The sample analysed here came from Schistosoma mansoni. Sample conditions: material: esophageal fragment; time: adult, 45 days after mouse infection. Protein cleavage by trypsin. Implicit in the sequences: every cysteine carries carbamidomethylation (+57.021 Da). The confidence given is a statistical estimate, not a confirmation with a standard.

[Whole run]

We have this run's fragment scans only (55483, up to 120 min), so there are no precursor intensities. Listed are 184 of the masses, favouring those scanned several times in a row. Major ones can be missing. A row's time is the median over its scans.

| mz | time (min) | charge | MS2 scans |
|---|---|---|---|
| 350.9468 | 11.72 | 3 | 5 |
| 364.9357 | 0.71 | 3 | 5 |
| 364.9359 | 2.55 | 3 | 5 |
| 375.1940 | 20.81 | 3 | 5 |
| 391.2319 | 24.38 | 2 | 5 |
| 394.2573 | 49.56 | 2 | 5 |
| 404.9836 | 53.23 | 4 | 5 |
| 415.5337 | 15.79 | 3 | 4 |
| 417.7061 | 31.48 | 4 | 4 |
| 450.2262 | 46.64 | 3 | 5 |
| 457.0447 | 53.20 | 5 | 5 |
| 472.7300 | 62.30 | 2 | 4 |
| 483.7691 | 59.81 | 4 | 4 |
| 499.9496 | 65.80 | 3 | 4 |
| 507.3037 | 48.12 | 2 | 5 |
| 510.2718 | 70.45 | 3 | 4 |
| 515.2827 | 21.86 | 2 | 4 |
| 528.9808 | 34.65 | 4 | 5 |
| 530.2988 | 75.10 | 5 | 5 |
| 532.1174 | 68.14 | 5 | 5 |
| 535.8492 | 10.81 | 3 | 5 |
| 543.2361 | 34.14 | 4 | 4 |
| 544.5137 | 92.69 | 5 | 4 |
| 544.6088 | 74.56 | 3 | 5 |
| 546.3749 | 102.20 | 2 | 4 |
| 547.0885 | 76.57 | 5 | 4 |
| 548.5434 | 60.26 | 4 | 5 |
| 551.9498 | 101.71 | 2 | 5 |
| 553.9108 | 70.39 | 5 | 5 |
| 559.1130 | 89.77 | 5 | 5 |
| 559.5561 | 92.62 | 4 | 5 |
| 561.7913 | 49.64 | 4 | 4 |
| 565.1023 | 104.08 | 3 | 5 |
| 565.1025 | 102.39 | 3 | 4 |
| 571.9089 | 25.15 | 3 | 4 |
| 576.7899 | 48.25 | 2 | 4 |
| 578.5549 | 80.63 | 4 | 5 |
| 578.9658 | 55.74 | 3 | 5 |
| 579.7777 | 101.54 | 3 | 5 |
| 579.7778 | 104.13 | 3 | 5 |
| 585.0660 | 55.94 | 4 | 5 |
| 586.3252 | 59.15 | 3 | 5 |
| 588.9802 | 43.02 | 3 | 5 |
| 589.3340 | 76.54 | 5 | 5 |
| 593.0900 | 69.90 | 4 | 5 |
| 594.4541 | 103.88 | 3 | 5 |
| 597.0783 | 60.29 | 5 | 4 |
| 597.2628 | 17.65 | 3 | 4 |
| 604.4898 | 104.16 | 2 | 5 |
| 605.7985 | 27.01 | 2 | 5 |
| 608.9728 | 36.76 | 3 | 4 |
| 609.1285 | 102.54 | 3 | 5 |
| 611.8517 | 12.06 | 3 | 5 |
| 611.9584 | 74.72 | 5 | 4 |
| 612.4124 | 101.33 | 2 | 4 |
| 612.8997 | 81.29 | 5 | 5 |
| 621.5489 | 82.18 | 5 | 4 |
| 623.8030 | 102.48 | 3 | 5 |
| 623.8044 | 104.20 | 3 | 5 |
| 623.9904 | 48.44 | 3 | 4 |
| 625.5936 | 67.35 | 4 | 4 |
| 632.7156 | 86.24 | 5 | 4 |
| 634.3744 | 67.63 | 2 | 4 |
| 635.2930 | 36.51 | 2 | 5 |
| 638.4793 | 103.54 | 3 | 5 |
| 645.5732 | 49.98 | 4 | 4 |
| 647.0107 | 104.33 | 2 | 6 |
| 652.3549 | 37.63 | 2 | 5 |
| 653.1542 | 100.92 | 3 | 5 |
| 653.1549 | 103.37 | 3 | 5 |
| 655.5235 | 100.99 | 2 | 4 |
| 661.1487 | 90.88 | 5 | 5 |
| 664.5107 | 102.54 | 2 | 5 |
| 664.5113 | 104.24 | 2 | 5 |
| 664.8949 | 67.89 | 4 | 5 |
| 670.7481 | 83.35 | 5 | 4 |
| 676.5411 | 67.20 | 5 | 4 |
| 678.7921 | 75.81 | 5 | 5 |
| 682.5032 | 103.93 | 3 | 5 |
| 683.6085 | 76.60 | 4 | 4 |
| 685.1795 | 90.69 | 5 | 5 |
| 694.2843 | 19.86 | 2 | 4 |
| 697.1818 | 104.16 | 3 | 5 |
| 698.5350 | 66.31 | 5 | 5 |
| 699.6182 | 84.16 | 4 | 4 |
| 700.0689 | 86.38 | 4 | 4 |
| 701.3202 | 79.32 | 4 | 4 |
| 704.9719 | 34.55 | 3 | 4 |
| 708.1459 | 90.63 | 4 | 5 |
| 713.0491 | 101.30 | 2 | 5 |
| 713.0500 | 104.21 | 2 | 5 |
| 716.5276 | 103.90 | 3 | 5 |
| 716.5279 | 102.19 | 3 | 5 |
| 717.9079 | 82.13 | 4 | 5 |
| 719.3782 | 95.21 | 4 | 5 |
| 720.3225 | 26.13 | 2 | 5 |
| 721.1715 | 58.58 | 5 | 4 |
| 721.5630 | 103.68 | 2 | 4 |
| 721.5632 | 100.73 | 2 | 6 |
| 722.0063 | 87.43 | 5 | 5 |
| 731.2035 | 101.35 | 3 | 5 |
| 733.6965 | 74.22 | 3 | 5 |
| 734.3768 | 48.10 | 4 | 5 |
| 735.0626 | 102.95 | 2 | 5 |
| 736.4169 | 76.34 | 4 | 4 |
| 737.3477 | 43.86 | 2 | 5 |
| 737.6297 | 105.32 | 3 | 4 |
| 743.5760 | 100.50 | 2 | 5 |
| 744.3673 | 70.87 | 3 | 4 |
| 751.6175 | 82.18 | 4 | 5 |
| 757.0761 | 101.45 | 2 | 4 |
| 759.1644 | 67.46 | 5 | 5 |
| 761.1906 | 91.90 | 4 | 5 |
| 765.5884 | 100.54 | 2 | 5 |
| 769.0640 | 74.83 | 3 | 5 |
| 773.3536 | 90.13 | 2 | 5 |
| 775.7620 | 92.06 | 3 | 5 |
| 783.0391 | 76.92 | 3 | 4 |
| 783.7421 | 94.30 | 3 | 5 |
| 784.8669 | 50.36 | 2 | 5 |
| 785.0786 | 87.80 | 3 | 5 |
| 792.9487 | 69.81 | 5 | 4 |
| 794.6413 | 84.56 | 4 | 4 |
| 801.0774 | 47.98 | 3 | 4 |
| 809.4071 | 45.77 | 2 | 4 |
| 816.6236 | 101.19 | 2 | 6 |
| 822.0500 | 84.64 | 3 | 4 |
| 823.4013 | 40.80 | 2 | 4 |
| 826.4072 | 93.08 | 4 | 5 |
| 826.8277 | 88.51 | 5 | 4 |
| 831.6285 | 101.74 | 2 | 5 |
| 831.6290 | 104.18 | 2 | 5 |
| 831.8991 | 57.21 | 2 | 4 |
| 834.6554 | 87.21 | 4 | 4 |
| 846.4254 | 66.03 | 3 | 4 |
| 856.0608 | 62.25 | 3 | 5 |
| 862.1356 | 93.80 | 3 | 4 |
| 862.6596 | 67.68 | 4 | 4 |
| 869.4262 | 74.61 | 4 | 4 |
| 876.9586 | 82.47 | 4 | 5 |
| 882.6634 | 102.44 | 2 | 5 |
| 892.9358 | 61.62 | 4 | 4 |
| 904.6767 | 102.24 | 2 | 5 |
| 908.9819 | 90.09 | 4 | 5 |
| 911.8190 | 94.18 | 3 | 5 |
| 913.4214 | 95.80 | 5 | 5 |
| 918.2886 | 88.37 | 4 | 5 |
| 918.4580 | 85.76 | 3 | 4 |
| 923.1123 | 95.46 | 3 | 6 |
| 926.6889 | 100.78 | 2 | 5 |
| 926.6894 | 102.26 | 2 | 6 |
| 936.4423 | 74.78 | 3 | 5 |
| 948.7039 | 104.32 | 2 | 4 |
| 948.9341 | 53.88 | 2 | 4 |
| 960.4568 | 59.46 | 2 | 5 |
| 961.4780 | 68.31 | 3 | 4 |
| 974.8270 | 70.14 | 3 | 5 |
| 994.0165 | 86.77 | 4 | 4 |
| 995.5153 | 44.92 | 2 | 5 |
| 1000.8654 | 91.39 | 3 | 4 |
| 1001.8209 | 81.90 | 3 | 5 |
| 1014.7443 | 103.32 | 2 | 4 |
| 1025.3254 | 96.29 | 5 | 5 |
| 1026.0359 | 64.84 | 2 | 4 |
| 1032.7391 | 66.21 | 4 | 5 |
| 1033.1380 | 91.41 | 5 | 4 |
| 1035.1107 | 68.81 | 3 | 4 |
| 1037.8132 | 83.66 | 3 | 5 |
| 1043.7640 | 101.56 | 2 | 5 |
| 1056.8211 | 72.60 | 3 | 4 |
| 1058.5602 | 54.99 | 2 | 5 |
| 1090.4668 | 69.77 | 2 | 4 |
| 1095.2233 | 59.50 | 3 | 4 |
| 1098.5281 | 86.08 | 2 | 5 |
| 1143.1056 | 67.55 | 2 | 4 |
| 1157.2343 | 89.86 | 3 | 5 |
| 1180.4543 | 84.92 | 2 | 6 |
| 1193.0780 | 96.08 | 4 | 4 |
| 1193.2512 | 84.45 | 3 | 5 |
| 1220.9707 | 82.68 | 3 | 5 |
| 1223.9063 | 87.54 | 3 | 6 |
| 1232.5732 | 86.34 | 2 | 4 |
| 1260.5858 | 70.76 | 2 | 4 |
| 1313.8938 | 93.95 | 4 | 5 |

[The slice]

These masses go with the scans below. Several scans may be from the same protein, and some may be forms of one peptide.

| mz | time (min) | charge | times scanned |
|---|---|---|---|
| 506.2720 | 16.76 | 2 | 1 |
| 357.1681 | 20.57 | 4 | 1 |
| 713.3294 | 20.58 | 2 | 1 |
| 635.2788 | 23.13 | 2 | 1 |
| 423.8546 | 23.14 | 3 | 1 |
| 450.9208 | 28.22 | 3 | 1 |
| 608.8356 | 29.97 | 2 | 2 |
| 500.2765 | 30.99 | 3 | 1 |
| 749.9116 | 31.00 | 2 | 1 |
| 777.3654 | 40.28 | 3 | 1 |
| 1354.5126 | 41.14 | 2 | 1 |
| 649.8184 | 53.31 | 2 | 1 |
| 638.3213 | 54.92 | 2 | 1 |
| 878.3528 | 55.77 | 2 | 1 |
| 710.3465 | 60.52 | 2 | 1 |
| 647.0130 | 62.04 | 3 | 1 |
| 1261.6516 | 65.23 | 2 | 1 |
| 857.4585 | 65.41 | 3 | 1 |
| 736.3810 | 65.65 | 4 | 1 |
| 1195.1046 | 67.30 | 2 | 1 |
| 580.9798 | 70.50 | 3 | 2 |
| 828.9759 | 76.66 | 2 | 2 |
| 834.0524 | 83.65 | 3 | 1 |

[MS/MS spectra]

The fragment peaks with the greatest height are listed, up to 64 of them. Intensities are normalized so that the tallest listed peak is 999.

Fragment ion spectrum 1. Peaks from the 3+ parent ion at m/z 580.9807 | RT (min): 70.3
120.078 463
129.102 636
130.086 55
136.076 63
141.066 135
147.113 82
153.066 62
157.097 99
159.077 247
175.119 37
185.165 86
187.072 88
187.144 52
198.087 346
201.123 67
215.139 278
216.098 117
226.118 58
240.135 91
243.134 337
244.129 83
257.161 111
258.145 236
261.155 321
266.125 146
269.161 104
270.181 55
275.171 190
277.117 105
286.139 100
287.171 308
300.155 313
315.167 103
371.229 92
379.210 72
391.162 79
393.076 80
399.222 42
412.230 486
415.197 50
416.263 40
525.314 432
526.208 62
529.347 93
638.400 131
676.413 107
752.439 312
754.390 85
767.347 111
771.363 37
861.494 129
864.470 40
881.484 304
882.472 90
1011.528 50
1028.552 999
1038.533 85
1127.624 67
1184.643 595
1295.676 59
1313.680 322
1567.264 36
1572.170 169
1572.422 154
Rank 1: ASGVIEGVFENILHQK, very high, 99%
Protein: Ubiquitin carboxyl-terminal hydrolase 7 (A0A3Q0KIU5)
Assigned peaks:
120.08,imm. F
129.10,y1-H2O
130.09,y1-NH3
141.07,b2-H2O
147.11,y1
157.10,internal-GV
159.08,b2
187.07,internal-EG
198.09,b3-H2O
215.14,internal-IE-CO
216.10,b3
226.12,internal-SGV-H2O
243.13,internal-IE
244.13,internal-SGV
257.16,y2-H2O
258.15,y2-NH3
266.13,internal-HQ
270.18,internal-GVI
275.17,y2
277.12,internal-FE
286.14,internal-EGV
287.17,a4
300.16,internal-IEG
315.17,b4
379.21,internal-LHQ
391.16,internal-FEN
399.22,internal-GVIE
412.23,y3
525.31,y4
638.40,y5
752.44,y6
881.48,y7
1011.53,y8-NH3
1028.55,y8
1127.62,y9
1184.64,y10
1295.68,y11-H2O
1313.68,y11
Likely interfering peptide: CHDLLQIGQFLIQR, charge 3, m/z 580.98; its peaks: y1 175.12, y3 416.26, b4 526.21, y4 529.35, y5 676.41, b6 767.35, y7 861.49

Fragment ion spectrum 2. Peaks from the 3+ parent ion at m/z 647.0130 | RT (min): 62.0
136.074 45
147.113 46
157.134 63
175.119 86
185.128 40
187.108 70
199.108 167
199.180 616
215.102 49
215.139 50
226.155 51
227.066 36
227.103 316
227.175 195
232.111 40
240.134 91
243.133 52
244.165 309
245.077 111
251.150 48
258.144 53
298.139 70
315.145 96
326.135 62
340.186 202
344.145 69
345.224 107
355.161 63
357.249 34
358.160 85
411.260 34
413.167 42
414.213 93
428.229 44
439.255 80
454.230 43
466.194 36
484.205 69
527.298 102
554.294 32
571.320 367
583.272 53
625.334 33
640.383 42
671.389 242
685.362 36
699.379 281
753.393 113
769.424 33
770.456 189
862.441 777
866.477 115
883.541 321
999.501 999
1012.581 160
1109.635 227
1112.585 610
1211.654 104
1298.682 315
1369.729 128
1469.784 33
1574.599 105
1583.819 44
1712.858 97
Rank 1: LLEDVASVLHYQPEGIR, very high, 99%
Protein: Ubiquitin carboxyl-terminal hydrolase 7 (A0A3Q0KIU5)
Assigned peaks:
136.07,imm. Y
175.12,y1
187.11,internal-SV
199.11,internal-PE-CO
199.18,a2
215.10,internal-DV
215.14,internal-LE-CO
227.07,internal-ED-H2O
227.10,internal-PE
227.18,b2
240.13,internal-VAS-H2O
243.13,internal-LE
245.08,internal-ED
251.15,internal-LH
258.14,internal-VAS
326.14,internal-EDV-H2O
344.15,internal-EDV
345.22,y3
355.16,internal-QPE
358.16,internal-LED
414.21,internal-LHY
554.29,y5-NH3
571.32,y5
685.36,y12 2+
699.38,y6
862.44,y7
999.50,y8
1112.59,y9
1211.65,y10
1298.68,y11
1369.73,y12
1583.82,y14
1712.86,y15

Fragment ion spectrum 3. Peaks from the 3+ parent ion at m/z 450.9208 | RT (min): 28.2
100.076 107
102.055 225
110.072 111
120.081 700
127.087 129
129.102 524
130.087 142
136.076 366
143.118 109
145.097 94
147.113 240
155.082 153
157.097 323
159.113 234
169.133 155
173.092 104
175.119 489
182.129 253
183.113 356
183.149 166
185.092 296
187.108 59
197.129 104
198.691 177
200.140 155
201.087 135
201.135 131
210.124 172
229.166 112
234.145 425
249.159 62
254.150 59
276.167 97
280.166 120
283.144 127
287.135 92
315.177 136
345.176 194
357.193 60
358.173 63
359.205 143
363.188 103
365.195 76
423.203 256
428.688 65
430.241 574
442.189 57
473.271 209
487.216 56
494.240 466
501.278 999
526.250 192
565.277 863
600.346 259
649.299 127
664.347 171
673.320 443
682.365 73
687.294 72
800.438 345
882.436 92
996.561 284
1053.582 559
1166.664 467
Rank 1: SPLGPVTSSPPRR, high, 90%
Protein: Ubiquitin carboxyl-terminal hydrolase 7 (A0A3Q0KIU5)
Assigned peaks:
157.10,a2
175.12,y1
185.09,b2
254.15,internal-GPV
280.17,b3-H2O
682.37,y6-NH3
800.44,y7
996.56,y9
1053.58,y10
1166.66,y11
Likely interfering peptide: ATNAEAEVAAM(+15.99)TR, charge 3, m/z 450.88; its peaks: b2 173.09, y2 276.17, b3 287.14, b4 358.17, y3 423.20, b5 487.22, y4 494.24, y5 565.28, y6 664.35, b7 687.29

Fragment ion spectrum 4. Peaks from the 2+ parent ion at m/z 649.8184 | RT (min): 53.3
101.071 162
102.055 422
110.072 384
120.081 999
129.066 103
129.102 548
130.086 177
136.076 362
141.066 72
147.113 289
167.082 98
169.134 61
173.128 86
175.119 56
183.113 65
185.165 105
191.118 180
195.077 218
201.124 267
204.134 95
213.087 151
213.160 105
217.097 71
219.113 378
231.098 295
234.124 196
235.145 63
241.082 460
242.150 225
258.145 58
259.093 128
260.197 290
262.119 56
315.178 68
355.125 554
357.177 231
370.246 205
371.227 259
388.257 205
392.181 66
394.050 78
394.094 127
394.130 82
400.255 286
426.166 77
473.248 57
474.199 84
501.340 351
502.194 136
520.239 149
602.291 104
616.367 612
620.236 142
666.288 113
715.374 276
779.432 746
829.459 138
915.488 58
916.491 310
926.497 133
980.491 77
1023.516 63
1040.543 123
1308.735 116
Rank 1: EENFYDIQLK, very high, 99%
Protein: Ubiquitin carboxyl-terminal hydrolase 7 (A0A3Q0KIU5)
Assigned peaks:
101.07,imm. Q
102.06,a1
120.08,imm. F
129.10,y1-H2O
130.09,y1-NH3
136.08,imm. Y
147.11,y1
231.10,a2
234.12,internal-NF-CO
241.08,b2-H2O
242.15,internal-IQ
259.09,b2
260.20,y2
262.12,internal-NF
355.13,b3-H2O
357.18,internal-DIQ
370.25,y3-H2O
371.23,y3-NH3
388.26,y3
392.18,internal-YDI
426.17,internal-FYD
501.34,y4
502.19,b4-H2O
520.24,internal-YDIQ
616.37,y5
779.43,y6
926.50,y7
1023.52,y8-NH3
1040.54,y8

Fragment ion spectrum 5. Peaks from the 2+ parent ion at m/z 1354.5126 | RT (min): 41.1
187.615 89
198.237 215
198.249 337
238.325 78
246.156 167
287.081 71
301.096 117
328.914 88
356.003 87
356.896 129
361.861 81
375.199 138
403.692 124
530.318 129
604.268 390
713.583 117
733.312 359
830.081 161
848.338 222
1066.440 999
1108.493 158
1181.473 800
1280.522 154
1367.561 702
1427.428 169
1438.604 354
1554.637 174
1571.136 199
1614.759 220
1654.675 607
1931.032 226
Rank 1: GCCGTTCEQTDASVDAFDENDEAR, high, 90%
Protein: Ubiquitin carboxyl-terminal hydrolase 7 (A0A3Q0KIU5)
Assigned peaks:
246.16,y2
375.20,y3
604.27,y5
733.31,y6
848.34,y7
1066.44,y9
1181.47,y10
1280.52,y11
1367.56,y12
1438.60,y13
1654.68,y15

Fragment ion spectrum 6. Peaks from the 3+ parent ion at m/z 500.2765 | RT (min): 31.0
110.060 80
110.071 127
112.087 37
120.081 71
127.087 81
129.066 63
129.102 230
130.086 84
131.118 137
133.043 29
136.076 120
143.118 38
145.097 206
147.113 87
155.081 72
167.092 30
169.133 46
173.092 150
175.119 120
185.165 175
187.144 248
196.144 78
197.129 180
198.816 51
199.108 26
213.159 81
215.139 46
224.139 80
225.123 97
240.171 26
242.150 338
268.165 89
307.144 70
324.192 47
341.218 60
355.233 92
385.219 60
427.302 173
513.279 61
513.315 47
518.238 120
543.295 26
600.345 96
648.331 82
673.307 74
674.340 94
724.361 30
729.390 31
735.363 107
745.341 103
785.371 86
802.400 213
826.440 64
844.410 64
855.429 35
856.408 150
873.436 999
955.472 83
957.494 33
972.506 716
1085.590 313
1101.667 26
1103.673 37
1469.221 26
Rank 1: ATIQLVAQRPNCK, very high, 99%
Protein: Ubiquitin carboxyl-terminal hydrolase 7 (A0A3Q0KIU5)
Assigned peaks:
112.09,imm. R-NH3
129.10,y1-H2O
130.09,y1-NH3
133.04,imm. C(cam)
145.10,a2
147.11,y1
155.08,b2-H2O
173.09,b2
185.17,internal-LV-CO
187.14,internal-TI-CO
197.13,internal-TI-H2O
213.16,internal-LV
215.14,internal-TI
242.15,internal-IQ
268.17,b3-H2O
307.14,y2
341.22,internal-QLV
355.23,internal-IQL
518.24,y4
543.30,y9 2+
674.34,y5
785.37,y6-NH3
802.40,y6
856.41,y7-NH3
873.44,y7
955.47,y8-NH3
972.51,y8
1085.59,y9

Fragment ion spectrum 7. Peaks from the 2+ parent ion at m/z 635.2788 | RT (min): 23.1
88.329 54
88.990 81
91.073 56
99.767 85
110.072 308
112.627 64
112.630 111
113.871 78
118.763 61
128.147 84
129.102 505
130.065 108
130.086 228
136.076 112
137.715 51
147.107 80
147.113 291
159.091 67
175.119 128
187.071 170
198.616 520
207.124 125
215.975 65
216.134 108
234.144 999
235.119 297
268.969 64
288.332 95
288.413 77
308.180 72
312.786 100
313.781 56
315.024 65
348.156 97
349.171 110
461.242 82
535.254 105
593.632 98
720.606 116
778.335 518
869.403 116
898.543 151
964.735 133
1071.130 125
Rank 1: ADAPHGADWDSK, very high, 99%
Protein: Ubiquitin carboxyl-terminal hydrolase 7 (A0A3Q0KIU5)
Assigned peaks:
110.07,imm. H
129.10,y1-H2O
130.09,y1-NH3
147.11,y1
159.09,imm. W
187.07,b2
207.12,internal-PH-CO
216.13,y2-H2O
234.14,y2
235.12,internal-PH
349.17,y3
535.25,y4
778.34,y7

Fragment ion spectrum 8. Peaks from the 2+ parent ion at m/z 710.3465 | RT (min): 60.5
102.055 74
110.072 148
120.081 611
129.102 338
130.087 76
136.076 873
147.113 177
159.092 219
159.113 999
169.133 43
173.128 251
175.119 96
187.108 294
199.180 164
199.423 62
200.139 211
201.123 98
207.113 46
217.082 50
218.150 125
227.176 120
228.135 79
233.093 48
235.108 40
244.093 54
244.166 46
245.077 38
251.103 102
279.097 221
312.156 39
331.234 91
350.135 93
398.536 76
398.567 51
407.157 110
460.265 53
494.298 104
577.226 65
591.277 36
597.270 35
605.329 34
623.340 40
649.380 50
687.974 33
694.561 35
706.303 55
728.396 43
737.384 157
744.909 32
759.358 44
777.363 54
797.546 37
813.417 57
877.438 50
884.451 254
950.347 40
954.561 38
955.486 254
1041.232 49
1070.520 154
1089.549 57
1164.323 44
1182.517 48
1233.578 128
Rank 1: SVYDAFNEYIAK, very high, 99%
Protein: Ubiquitin carboxyl-terminal hydrolase 7 (A0A3Q0KIU5)
Assigned peaks:
102.06,imm. E
120.08,imm. F
129.10,y1-H2O
130.09,y1-NH3
136.08,imm. Y
147.11,y1
159.11,a2
187.11,b2
200.14,y2-H2O
201.12,y2-NH3
218.15,y2
244.09,internal-NE
251.10,internal-YD-CO
279.10,internal-YD
331.23,y3
350.14,internal-YDA
407.16,internal-NEY
494.30,y4
605.33,y5-H2O
623.34,y5
737.38,y6
884.45,y7
955.49,y8
1070.52,y9
1233.58,y10

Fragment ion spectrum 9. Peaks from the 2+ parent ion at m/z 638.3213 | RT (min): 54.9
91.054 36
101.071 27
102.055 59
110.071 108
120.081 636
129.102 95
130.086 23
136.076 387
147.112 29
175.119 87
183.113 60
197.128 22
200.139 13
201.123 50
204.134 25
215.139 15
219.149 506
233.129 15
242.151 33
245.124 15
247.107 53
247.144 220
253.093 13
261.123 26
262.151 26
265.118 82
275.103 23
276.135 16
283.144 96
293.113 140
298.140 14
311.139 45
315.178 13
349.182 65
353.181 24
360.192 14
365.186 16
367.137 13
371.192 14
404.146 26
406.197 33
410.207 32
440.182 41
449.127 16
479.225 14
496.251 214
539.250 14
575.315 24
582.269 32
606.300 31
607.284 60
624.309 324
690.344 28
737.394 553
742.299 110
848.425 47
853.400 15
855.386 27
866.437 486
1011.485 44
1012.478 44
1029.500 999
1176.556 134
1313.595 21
Rank 1: VFYELQFSSR, very high, 99%
Protein: Ubiquitin carboxyl-terminal hydrolase 7 (A0A3Q0KIU5)
Assigned peaks:
101.07,imm. Q
102.06,imm. E
120.08,imm. F
136.08,imm. Y
175.12,y1
219.15,a2
242.15,internal-LQ
245.12,y2-NH3
247.14,b2
262.15,y2
265.12,internal-YE-CO
275.10,internal-YE-H2O
276.14,internal-QF
283.14,internal-FY-CO
293.11,internal-YE
311.14,internal-FY
349.18,y3
353.18,internal-ELQ-H2O
360.19,y6-H2O 2+
371.19,internal-ELQ
406.20,internal-YEL
410.21,b3
440.18,internal-FYE
479.23,y4-NH3
496.25,y4
539.25,b4
606.30,y5-H2O
607.28,y5-NH3
624.31,y5
737.39,y6
848.43,y7-H2O
866.44,y7
1011.49,y8-H2O
1012.48,y8-NH3
1029.50,y8

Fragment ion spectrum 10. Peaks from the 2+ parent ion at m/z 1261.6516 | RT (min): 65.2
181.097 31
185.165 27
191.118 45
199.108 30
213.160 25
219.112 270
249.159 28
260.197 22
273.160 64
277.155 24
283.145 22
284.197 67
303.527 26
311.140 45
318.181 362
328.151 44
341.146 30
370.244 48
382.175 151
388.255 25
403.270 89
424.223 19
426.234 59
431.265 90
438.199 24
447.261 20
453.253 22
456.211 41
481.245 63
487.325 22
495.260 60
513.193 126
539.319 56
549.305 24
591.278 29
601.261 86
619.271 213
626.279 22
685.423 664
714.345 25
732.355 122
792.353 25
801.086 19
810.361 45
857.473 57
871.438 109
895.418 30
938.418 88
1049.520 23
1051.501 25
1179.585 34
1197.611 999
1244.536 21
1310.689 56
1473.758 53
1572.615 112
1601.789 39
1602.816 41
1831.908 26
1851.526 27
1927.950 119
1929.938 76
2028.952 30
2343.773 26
Rank 1: FAVIYPTEGAYIPNEGDPTVQIK, high, 90%
Protein: Ubiquitin carboxyl-terminal hydrolase 7 (A0A3Q0KIU5)
Assigned peaks:
181.10,internal-PT-H2O
185.17,internal-VI-CO
191.12,a2
199.11,internal-PT
213.16,internal-VI
219.11,b2
249.16,internal-IY-CO
260.20,y2
277.16,internal-IY
284.20,internal-AVI
318.18,b3
328.15,internal-PTE
341.15,internal-PNE
370.24,y3-H2O
388.26,y3
403.27,a4
426.23,internal-PTVQ
431.27,b4
447.26,internal-AVIY
456.21,internal-PTEGA
487.33,y4
513.19,internal-PNEGD
539.32,internal-PTVQI
619.27,internal-PTEGAY
685.42,y6
857.47,y8
1049.52,b10
1197.61,y11
1310.69,y12
1473.76,y13
1831.91,y17

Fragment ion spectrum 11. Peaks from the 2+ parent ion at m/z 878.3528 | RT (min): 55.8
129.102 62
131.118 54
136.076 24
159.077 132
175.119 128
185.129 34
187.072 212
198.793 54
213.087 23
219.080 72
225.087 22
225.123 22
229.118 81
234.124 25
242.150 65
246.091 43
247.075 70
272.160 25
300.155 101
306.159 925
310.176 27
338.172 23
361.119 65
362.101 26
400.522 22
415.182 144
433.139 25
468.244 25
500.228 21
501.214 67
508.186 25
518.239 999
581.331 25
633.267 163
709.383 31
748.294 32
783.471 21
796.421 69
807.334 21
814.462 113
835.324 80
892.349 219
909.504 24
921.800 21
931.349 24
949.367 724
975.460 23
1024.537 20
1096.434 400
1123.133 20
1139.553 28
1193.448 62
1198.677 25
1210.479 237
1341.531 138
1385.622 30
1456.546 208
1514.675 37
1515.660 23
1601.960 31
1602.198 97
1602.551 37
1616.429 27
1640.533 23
Rank 1: DAIDMNFGGSDDPDMR, very high, 99%
Protein: Ubiquitin carboxyl-terminal hydrolase 7 (A0A3Q0KIU5)
Assigned peaks:
159.08,a2
175.12,y1
185.13,internal-AI
187.07,b2
213.09,internal-DP
219.08,internal-DM-CO
229.12,internal-ID
246.09,internal-MN
247.08,internal-DM
272.16,a3
300.16,b3
306.16,y2
361.12,internal-DMN
415.18,b4
500.23,y4-H2O
501.21,y4-NH3
508.19,internal-DMNF
518.24,y4
633.27,y5
748.29,y6
807.33,b7
835.32,y7
892.35,y8
931.35,y9-H2O
949.37,y9
1096.43,y10
1193.45,y11-NH3
1210.48,y11
1341.53,y12
1456.55,y13

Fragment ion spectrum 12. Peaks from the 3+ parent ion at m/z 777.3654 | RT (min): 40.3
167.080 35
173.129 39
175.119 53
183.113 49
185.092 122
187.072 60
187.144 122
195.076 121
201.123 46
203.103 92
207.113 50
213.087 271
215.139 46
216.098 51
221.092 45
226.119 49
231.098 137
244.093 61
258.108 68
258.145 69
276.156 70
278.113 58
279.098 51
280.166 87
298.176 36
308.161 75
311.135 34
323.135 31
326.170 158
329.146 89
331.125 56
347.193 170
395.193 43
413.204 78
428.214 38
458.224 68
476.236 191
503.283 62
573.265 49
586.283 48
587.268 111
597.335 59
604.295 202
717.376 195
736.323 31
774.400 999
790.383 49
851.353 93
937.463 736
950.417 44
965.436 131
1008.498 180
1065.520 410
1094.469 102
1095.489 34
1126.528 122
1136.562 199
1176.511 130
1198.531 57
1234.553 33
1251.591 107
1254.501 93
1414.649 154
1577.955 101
Rank 1: ETLSQDNKYDAGAYGLQEAEK, very high, 99%
Protein: Ubiquitin carboxyl-terminal hydrolase 7 (A0A3Q0KIU5)
Assigned peaks:
173.13,internal-LS-CO
183.11,internal-LS-H2O
187.07,internal-DA
187.14,internal-TL-CO
201.12,internal-LS
203.10,a2
213.09,b2-H2O
215.14,internal-TL
216.10,internal-SQ
221.09,internal-YG
231.10,b2
244.09,internal-QD
258.11,internal-QE
258.15,y2-H2O
276.16,y2
279.10,internal-YD
311.14,internal-QEA-H2O
326.17,b3-H2O
329.15,internal-QEA
331.13,internal-SQD
347.19,y3
413.20,b4-H2O
428.21,internal-GLQE
458.22,y4-H2O
476.24,y4
586.28,y5-H2O
587.27,y5-NH3
604.30,y5
717.38,y6
774.40,y7
937.46,y8
1008.50,y9
1065.52,y10
1136.56,y11
1176.51,b10-H2O
1234.55,y12-NH3
1251.59,y12
1414.65,y13

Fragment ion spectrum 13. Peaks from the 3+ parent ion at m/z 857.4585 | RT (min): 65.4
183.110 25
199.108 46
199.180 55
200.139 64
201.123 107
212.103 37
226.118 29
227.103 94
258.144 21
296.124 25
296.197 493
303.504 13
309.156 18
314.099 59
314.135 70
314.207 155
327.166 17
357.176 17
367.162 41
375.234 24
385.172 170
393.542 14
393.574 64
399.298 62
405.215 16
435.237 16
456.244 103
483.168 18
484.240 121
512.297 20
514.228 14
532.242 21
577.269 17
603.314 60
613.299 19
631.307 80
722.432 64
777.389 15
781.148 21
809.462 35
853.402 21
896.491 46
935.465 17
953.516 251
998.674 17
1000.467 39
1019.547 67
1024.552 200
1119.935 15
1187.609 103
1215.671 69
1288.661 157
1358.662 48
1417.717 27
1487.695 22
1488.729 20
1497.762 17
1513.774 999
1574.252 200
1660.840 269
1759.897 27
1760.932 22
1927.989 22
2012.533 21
Rank 1: LSLIPESAVFPQTYAGSSPIHSLR, very high, 99%
Protein: Ubiquitin carboxyl-terminal hydrolase 7 (A0A3Q0KIU5)
Assigned peaks:
183.11,b2-H2O
199.11,internal-PE-CO
201.12,b2
226.12,internal-PQ
227.10,internal-PE
258.14,internal-SAV
296.12,internal-PES-H2O
296.20,b3-H2O
309.16,internal-PQT-H2O
314.14,internal-PES
314.21,b3
327.17,internal-PQT
375.23,y3
385.17,internal-PESA
405.22,internal-SAVF
435.24,internal-SPIH
484.24,internal-PESAV
512.30,y4
631.31,internal-PESAVF
722.43,y6
809.46,y7
896.49,y8
953.52,y9
1024.55,y10
1187.61,y11
1288.66,y12
1513.77,y14
1660.84,y15
1759.90,y16
1927.99,b19-H2O

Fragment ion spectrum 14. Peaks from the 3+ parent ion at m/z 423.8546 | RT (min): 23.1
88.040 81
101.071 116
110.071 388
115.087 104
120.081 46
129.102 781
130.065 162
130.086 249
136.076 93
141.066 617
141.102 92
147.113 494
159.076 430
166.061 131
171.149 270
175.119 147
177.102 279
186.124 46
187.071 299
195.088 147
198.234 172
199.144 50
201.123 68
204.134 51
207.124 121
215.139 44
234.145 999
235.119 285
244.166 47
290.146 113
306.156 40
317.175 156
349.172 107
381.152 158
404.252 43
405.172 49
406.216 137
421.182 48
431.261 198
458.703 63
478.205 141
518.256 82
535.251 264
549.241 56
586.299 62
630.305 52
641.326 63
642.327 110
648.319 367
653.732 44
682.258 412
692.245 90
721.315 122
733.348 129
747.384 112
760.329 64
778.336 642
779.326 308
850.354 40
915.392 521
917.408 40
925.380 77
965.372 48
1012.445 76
Same neutral mass as scan 7, in a different charge state and at about the same time. The peaks in common include scan 7's b2, y1, y2, y3, y4 and y7.
Rank 1: ADAPHGADWDSK, very high, 99%
Protein: Ubiquitin carboxyl-terminal hydrolase 7 (A0A3Q0KIU5)
Assigned peaks:
88.04,imm. D
110.07,imm. H
129.10,y1-H2O
130.09,y1-NH3
147.11,y1
159.08,a2
187.07,b2
195.09,internal-HG
207.12,internal-PH-CO
234.15,y2
235.12,internal-PH
306.16,internal-APH
349.17,y3
381.15,internal-HGAD
421.18,internal-DAPH
478.21,internal-PHGAD
535.25,y4
549.24,b6
721.32,y6
760.33,y7-H2O
778.34,y7
915.39,y8
1012.45,y9

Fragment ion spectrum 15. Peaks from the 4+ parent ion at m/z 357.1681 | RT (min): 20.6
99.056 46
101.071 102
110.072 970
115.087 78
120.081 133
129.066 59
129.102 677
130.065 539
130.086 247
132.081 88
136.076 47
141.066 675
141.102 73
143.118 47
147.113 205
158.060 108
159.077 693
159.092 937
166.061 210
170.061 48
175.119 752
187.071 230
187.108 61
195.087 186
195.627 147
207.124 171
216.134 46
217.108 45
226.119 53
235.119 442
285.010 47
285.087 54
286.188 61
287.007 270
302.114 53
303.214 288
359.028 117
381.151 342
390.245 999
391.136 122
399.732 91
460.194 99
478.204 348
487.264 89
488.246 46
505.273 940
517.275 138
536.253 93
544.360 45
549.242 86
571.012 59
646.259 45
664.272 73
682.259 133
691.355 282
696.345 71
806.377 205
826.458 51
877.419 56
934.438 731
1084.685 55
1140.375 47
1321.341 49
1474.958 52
Against scan 7, this peptide measures about 156.10 Da heavier. Recurring here: that scan's b2. Moved by the same mass: scan 7's y1 to 303.21 (y2 here), y2 to 390.25 (y3 here), y3 to 505.27 (y4 here), y4 to 691.36 (y5 here), y7 to 934.44 (y8 here).
Rank 1: ADAPHGADWDSKR, very high, 99%
Protein: Ubiquitin carboxyl-terminal hydrolase 7 (A0A3Q0KIU5)
Assigned peaks:
101.07,internal-GA-CO
110.07,imm. H
129.07,internal-GA
159.08,a2
159.09,imm. W
175.12,y1
187.07,b2
195.09,internal-HG
195.63,y3 2+
207.12,internal-PH-CO
216.13,internal-SK
235.12,internal-PH
286.19,y2-NH3
302.11,internal-DW
303.21,y2
381.15,internal-HGAD
390.25,y3
478.20,internal-PHGAD
487.26,y4-H2O
488.25,y4-NH3
505.27,y4
536.25,y9 2+
549.24,b6
691.36,y5
806.38,y6
877.42,y7
934.44,y8

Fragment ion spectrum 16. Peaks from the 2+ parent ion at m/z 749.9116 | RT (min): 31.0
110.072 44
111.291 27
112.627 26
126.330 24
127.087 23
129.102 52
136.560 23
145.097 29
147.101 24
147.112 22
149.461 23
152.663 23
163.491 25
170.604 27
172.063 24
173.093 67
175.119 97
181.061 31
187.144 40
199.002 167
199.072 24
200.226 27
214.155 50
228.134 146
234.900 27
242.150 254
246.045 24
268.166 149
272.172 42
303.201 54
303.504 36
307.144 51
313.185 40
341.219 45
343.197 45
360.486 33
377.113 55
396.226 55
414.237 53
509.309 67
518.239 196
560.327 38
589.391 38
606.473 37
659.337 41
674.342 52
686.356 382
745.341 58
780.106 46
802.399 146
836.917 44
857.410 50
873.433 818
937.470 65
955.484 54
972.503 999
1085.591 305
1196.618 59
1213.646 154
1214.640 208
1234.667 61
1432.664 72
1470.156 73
Same neutral mass as scan 6, in a different charge state and at about the same time. Recurring here: scan 6's y1, y2, y4, y5, y6, y7, y8 and y9.
Rank 1: ATIQLVAQRPNCK, very high, 99%
Protein: Ubiquitin carboxyl-terminal hydrolase 7 (A0A3Q0KIU5)
Assigned peaks:
129.10,y1-H2O
145.10,a2
147.11,y1
173.09,b2
214.16,internal-IQ-CO
242.15,internal-IQ
268.17,b3-H2O
307.14,y2
341.22,internal-QLV
343.20,internal-TIQ
396.23,b4-H2O
414.24,b4
509.31,b5-H2O
518.24,y4
674.34,y5
802.40,y6
873.43,y7
955.48,y8-NH3
972.50,y8
1085.59,y9
1196.62,y10-NH3
1213.65,y10
1214.64,y10 iso1

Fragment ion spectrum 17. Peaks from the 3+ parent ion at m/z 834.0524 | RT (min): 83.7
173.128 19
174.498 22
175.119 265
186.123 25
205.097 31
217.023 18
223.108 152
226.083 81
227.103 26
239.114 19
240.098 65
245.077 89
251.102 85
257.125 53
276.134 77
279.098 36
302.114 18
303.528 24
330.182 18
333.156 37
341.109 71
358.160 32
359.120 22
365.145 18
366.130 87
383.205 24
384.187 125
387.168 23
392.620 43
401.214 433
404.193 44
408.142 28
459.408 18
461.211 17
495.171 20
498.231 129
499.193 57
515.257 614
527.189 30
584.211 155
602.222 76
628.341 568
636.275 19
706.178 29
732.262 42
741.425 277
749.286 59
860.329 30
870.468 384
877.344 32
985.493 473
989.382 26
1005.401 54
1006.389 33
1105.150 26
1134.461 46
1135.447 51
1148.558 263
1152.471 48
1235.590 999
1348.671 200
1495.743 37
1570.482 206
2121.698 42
Rank 1: ENDWGFQQFISYDELLNPER, very high, 99%
Protein: Ubiquitin carboxyl-terminal hydrolase 7 (A0A3Q0KIU5)
Assigned peaks:
175.12,y1
205.10,internal-GF
223.11,internal-SY-CO
226.08,b2-H2O
227.10,internal-PE
245.08,internal-DE
251.10,internal-SY
257.13,internal-QQ
276.13,internal-FQ
279.10,internal-YD
302.11,internal-DW
333.16,internal-GFQ
341.11,b3-H2O
358.16,internal-DEL
359.12,b3
366.13,internal-SYD
383.21,y3-H2O
384.19,y3-NH3
401.21,y3
404.19,internal-FQQ
408.14,internal-YDE
461.21,internal-GFQQ
495.17,internal-SYDE
498.23,y4-NH3
515.26,y4
527.19,b4-H2O
584.21,b5-H2O
602.22,b5
628.34,y5
732.26,b6-NH3
741.43,y6
749.29,b6
860.33,b7-NH3
870.47,y7
877.34,b7
985.49,y8
1005.40,b8
1134.46,b9-H2O
1135.45,b9-NH3
1148.56,y9
1152.47,b9
1235.59,y10
1348.67,y11
1495.74,y12

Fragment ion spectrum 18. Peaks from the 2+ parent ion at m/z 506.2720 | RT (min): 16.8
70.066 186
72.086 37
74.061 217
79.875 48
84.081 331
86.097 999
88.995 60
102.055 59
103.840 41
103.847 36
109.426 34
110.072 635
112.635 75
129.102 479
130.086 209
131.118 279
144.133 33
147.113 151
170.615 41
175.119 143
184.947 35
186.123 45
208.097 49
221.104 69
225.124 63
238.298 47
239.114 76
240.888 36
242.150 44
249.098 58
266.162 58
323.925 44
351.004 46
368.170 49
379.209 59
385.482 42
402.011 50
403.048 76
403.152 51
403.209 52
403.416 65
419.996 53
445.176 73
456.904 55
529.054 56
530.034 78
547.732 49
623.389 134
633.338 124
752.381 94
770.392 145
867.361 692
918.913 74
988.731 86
Rank 1: IQHTFTHK, high, 85%
Protein: Ubiquitin carboxyl-terminal hydrolase 7 (A0A3Q0KIU5)
Assigned peaks:
74.06,imm. T
84.08,imm. K-NH3
86.10,imm. L/I
110.07,imm. H
129.10,y1-H2O
130.09,y1-NH3
147.11,y1
225.12,b2-NH3
242.15,b2
266.16,y2-H2O
379.21,b3
633.34,y5
752.38,y6-H2O
770.39,y6

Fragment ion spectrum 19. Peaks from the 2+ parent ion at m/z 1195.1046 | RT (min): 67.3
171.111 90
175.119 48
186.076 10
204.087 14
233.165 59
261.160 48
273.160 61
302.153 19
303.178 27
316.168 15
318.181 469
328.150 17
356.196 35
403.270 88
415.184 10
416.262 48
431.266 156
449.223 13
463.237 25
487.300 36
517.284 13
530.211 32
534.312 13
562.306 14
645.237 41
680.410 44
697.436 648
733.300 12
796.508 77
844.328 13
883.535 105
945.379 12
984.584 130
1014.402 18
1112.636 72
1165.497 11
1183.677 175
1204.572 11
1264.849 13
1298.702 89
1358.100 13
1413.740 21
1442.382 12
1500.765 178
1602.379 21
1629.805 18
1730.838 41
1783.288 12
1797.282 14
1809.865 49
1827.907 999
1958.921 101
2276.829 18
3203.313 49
Rank 1: AVFLMPTESDDAQTSVPLALQR, very high, 99%
Protein: Ubiquitin carboxyl-terminal hydrolase 7 (A0A3Q0KIU5)
Assigned peaks:
171.11,b2
175.12,y1
233.17,internal-FL-CO
261.16,internal-FL
303.18,y2
318.18,b3
328.15,internal-PTE
403.27,a4
415.18,internal-PTES
416.26,y3
431.27,b4
487.30,y4
530.21,internal-PTESD
534.31,a5
562.31,b5
645.24,internal-PTESDD
680.41,y6-NH3
697.44,y6
796.51,y7
883.54,y8
984.58,y9
1112.64,y10
1183.68,y11
1298.70,y12
1413.74,y13
1500.77,y14
1629.81,y15
1827.91,y17

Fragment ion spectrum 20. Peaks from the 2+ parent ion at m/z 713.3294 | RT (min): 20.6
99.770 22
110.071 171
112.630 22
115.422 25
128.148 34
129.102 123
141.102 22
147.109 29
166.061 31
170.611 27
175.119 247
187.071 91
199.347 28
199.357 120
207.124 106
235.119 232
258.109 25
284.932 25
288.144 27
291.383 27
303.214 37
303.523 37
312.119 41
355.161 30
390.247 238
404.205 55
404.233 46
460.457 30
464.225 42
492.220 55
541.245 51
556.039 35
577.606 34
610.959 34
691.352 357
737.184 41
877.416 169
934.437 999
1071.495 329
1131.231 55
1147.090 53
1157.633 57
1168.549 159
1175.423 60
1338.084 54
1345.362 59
Same neutral mass as scan 15, at another charge and at about the same time. The peaks in common include that scan's b2, y1, y2, y3, y5, y7 and y8.
Rank 1: ADAPHGADWDSKR, very high, 99%
Protein: Ubiquitin carboxyl-terminal hydrolase 7 (A0A3Q0KIU5)
Assigned peaks:
110.07,imm. H
175.12,y1
187.07,b2
207.12,internal-PH-CO
235.12,internal-PH
258.11,b3
303.21,y2
355.16,b4
390.25,y3
464.23,a5
492.22,b5
691.35,y5
877.42,y7
934.44,y8
1071.50,y9
1168.55,y10

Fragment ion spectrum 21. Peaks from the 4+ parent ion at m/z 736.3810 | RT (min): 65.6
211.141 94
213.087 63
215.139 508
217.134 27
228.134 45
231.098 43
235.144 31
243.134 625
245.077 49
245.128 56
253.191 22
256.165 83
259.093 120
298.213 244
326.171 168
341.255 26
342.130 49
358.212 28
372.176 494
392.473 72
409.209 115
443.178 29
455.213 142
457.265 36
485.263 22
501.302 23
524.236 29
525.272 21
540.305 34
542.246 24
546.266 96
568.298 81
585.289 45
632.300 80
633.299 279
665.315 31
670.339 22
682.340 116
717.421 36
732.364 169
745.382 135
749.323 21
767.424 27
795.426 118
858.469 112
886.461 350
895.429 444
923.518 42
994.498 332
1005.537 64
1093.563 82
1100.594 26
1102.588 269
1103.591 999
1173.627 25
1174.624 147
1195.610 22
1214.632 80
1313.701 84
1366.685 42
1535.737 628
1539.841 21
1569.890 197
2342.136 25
Rank 1: IEEIPLDEINLKPDETVVYVSHFDK, high, 90%
Protein: Ubiquitin carboxyl-terminal hydrolase 7 (A0A3Q0KIU5)
Assigned peaks:
213.09,internal-PD
215.14,a2
228.13,internal-IN
231.10,internal-ET
243.13,b2
245.08,internal-DE
259.09,internal-EE
326.17,internal-PLD
342.13,internal-PDE
372.18,b3
409.21,y3
443.18,internal-PDET
455.21,internal-PLDE
457.27,a4
485.26,b4
542.25,internal-PDETV
546.27,y4
568.30,internal-PLDEI
633.30,y5
682.34,internal-PLDEIN
732.36,y6
895.43,y7
994.50,y8
1093.56,y9
1535.74,y13
Likely interfering peptide: ALAADLDLLVNTIPNSSPEKK, charge 3, m/z 737.08; its peaks: b3 256.17, y4 501.30, b7 670.34, y8 886.46, y10 1100.59, y11 1214.63, y12 1313.70

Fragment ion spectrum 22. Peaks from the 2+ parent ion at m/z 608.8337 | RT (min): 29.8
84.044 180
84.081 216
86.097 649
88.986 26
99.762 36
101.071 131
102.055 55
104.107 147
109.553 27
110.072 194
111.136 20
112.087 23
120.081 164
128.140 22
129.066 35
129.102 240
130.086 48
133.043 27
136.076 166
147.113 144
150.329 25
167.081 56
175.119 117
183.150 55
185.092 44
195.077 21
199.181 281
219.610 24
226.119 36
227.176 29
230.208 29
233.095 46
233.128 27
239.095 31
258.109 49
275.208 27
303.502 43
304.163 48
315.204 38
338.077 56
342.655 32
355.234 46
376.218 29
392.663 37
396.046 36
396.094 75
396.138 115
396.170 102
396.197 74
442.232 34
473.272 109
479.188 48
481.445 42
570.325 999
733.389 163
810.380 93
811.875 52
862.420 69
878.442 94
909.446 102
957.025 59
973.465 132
Rank 1: IIQEYPPTQK, very high, 99%
Protein: Ubiquitin carboxyl-terminal hydrolase 7 (A0A3Q0KIU5)
Assigned peaks:
84.04,imm. E-H2O
84.08,imm. K-NH3
86.10,imm. L/I
101.07,imm. Q
102.06,imm. E
129.10,y1-H2O
130.09,y1-NH3
136.08,imm. Y
147.11,y1
199.18,a2
227.18,b2
258.11,internal-QE
355.23,b3
376.22,y3
473.27,y4
570.33,y5
733.39,y6
973.47,y8-NH3

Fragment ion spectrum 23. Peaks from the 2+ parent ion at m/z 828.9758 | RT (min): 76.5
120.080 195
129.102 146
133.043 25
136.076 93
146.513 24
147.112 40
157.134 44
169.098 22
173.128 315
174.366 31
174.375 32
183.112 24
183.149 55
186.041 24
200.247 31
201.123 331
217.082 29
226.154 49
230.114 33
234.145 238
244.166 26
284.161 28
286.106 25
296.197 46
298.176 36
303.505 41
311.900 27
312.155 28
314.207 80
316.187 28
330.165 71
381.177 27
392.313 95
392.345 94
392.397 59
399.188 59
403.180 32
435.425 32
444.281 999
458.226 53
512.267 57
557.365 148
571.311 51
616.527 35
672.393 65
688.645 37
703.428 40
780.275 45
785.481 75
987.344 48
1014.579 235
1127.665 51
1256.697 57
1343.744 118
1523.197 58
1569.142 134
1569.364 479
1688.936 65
Rank 1: SLISEITQLDIPISK, very high, 99%
Protein: Ubiquitin carboxyl-terminal hydrolase 7 (A0A3Q0KIU5)
Assigned peaks:
129.10,y1-H2O
147.11,y1
173.13,a2
183.11,b2-H2O
201.12,b2
217.08,internal-SE
230.11,internal-TQ
234.15,y2
296.20,b3-H2O
298.18,internal-PIS
312.16,internal-ISE-H2O
314.21,b3
330.17,internal-ISE
444.28,y4
458.23,internal-TQLD
512.27,b5-H2O
557.37,y5
672.39,y6
785.48,y7
1014.58,y9
1127.67,y10
1256.70,y11
1343.74,y12

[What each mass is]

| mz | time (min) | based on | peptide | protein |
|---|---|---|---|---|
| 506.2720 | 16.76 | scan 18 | IQHTFTHK | Ubiquitin carboxyl-terminal hydrolase 7 (A0A3Q0KIU5) |
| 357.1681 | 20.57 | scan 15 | ADAPHGADWDSKR | Ubiquitin carboxyl-terminal hydrolase 7 (A0A3Q0KIU5) |
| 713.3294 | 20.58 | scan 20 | ADAPHGADWDSKR | Ubiquitin carboxyl-terminal hydrolase 7 (A0A3Q0KIU5) |
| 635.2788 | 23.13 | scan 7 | ADAPHGADWDSK | Ubiquitin carboxyl-terminal hydrolase 7 (A0A3Q0KIU5) |
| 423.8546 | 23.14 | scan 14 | ADAPHGADWDSK | Ubiquitin carboxyl-terminal hydrolase 7 (A0A3Q0KIU5) |
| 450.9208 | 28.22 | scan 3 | SPLGPVTSSPPRR | Ubiquitin carboxyl-terminal hydrolase 7 (A0A3Q0KIU5) |
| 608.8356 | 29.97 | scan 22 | IIQEYPPTQK | Ubiquitin carboxyl-terminal hydrolase 7 (A0A3Q0KIU5) |
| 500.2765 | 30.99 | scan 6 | ATIQLVAQRPNCK | Ubiquitin carboxyl-terminal hydrolase 7 (A0A3Q0KIU5) |
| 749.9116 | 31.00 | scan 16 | ATIQLVAQRPNCK | Ubiquitin carboxyl-terminal hydrolase 7 (A0A3Q0KIU5) |
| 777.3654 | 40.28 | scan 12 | ETLSQDNKYDAGAYGLQEAEK | Ubiquitin carboxyl-terminal hydrolase 7 (A0A3Q0KIU5) |
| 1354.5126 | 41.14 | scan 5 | GCCGTTCEQTDASVDAFDENDEAR | Ubiquitin carboxyl-terminal hydrolase 7 (A0A3Q0KIU5) |
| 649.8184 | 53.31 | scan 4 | EENFYDIQLK | Ubiquitin carboxyl-terminal hydrolase 7 (A0A3Q0KIU5) |
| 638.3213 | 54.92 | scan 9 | VFYELQFSSR | Ubiquitin carboxyl-terminal hydrolase 7 (A0A3Q0KIU5) |
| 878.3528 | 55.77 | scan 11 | DAIDMNFGGSDDPDMR | Ubiquitin carboxyl-terminal hydrolase 7 (A0A3Q0KIU5) |
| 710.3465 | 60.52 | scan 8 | SVYDAFNEYIAK | Ubiquitin carboxyl-terminal hydrolase 7 (A0A3Q0KIU5) |
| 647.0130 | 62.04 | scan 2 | LLEDVASVLHYQPEGIR | Ubiquitin carboxyl-terminal hydrolase 7 (A0A3Q0KIU5) |
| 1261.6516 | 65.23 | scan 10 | FAVIYPTEGAYIPNEGDPTVQIK | Ubiquitin carboxyl-terminal hydrolase 7 (A0A3Q0KIU5) |
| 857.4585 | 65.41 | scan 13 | LSLIPESAVFPQTYAGSSPIHSLR | Ubiquitin carboxyl-terminal hydrolase 7 (A0A3Q0KIU5) |
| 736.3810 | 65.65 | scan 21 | IEEIPLDEINLKPDETVVYVSHFDK | Ubiquitin carboxyl-terminal hydrolase 7 (A0A3Q0KIU5) |
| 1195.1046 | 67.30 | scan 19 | AVFLMPTESDDAQTSVPLALQR | Ubiquitin carboxyl-terminal hydrolase 7 (A0A3Q0KIU5) |
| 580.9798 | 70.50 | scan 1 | ASGVIEGVFENILHQK | Ubiquitin carboxyl-terminal hydrolase 7 (A0A3Q0KIU5) |
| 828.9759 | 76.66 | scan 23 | SLISEITQLDIPISK | Ubiquitin carboxyl-terminal hydrolase 7 (A0A3Q0KIU5) |
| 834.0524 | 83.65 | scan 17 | ENDWGFQQFISYDELLNPER | Ubiquitin carboxyl-terminal hydrolase 7 (A0A3Q0KIU5) |

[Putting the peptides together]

- Scans 1, 2, 3, 4, 5, 6, 7, 8, 9, 10, 11, 12, 13, 14, 15, 16, 17, 18, 19, 20, 21, 22 and 23: 20 peptides of Ubiquitin carboxyl-terminal hydrolase 7 (A0A3Q0KIU5). These scans cover residues 69-108, 166-178, 184-211, 231-243, 275-306, 378-387, 393-425, 523-538, 635-651, 765-779, 1165-1177, 1252-1310 and 1353-1375 of its 1412 residues.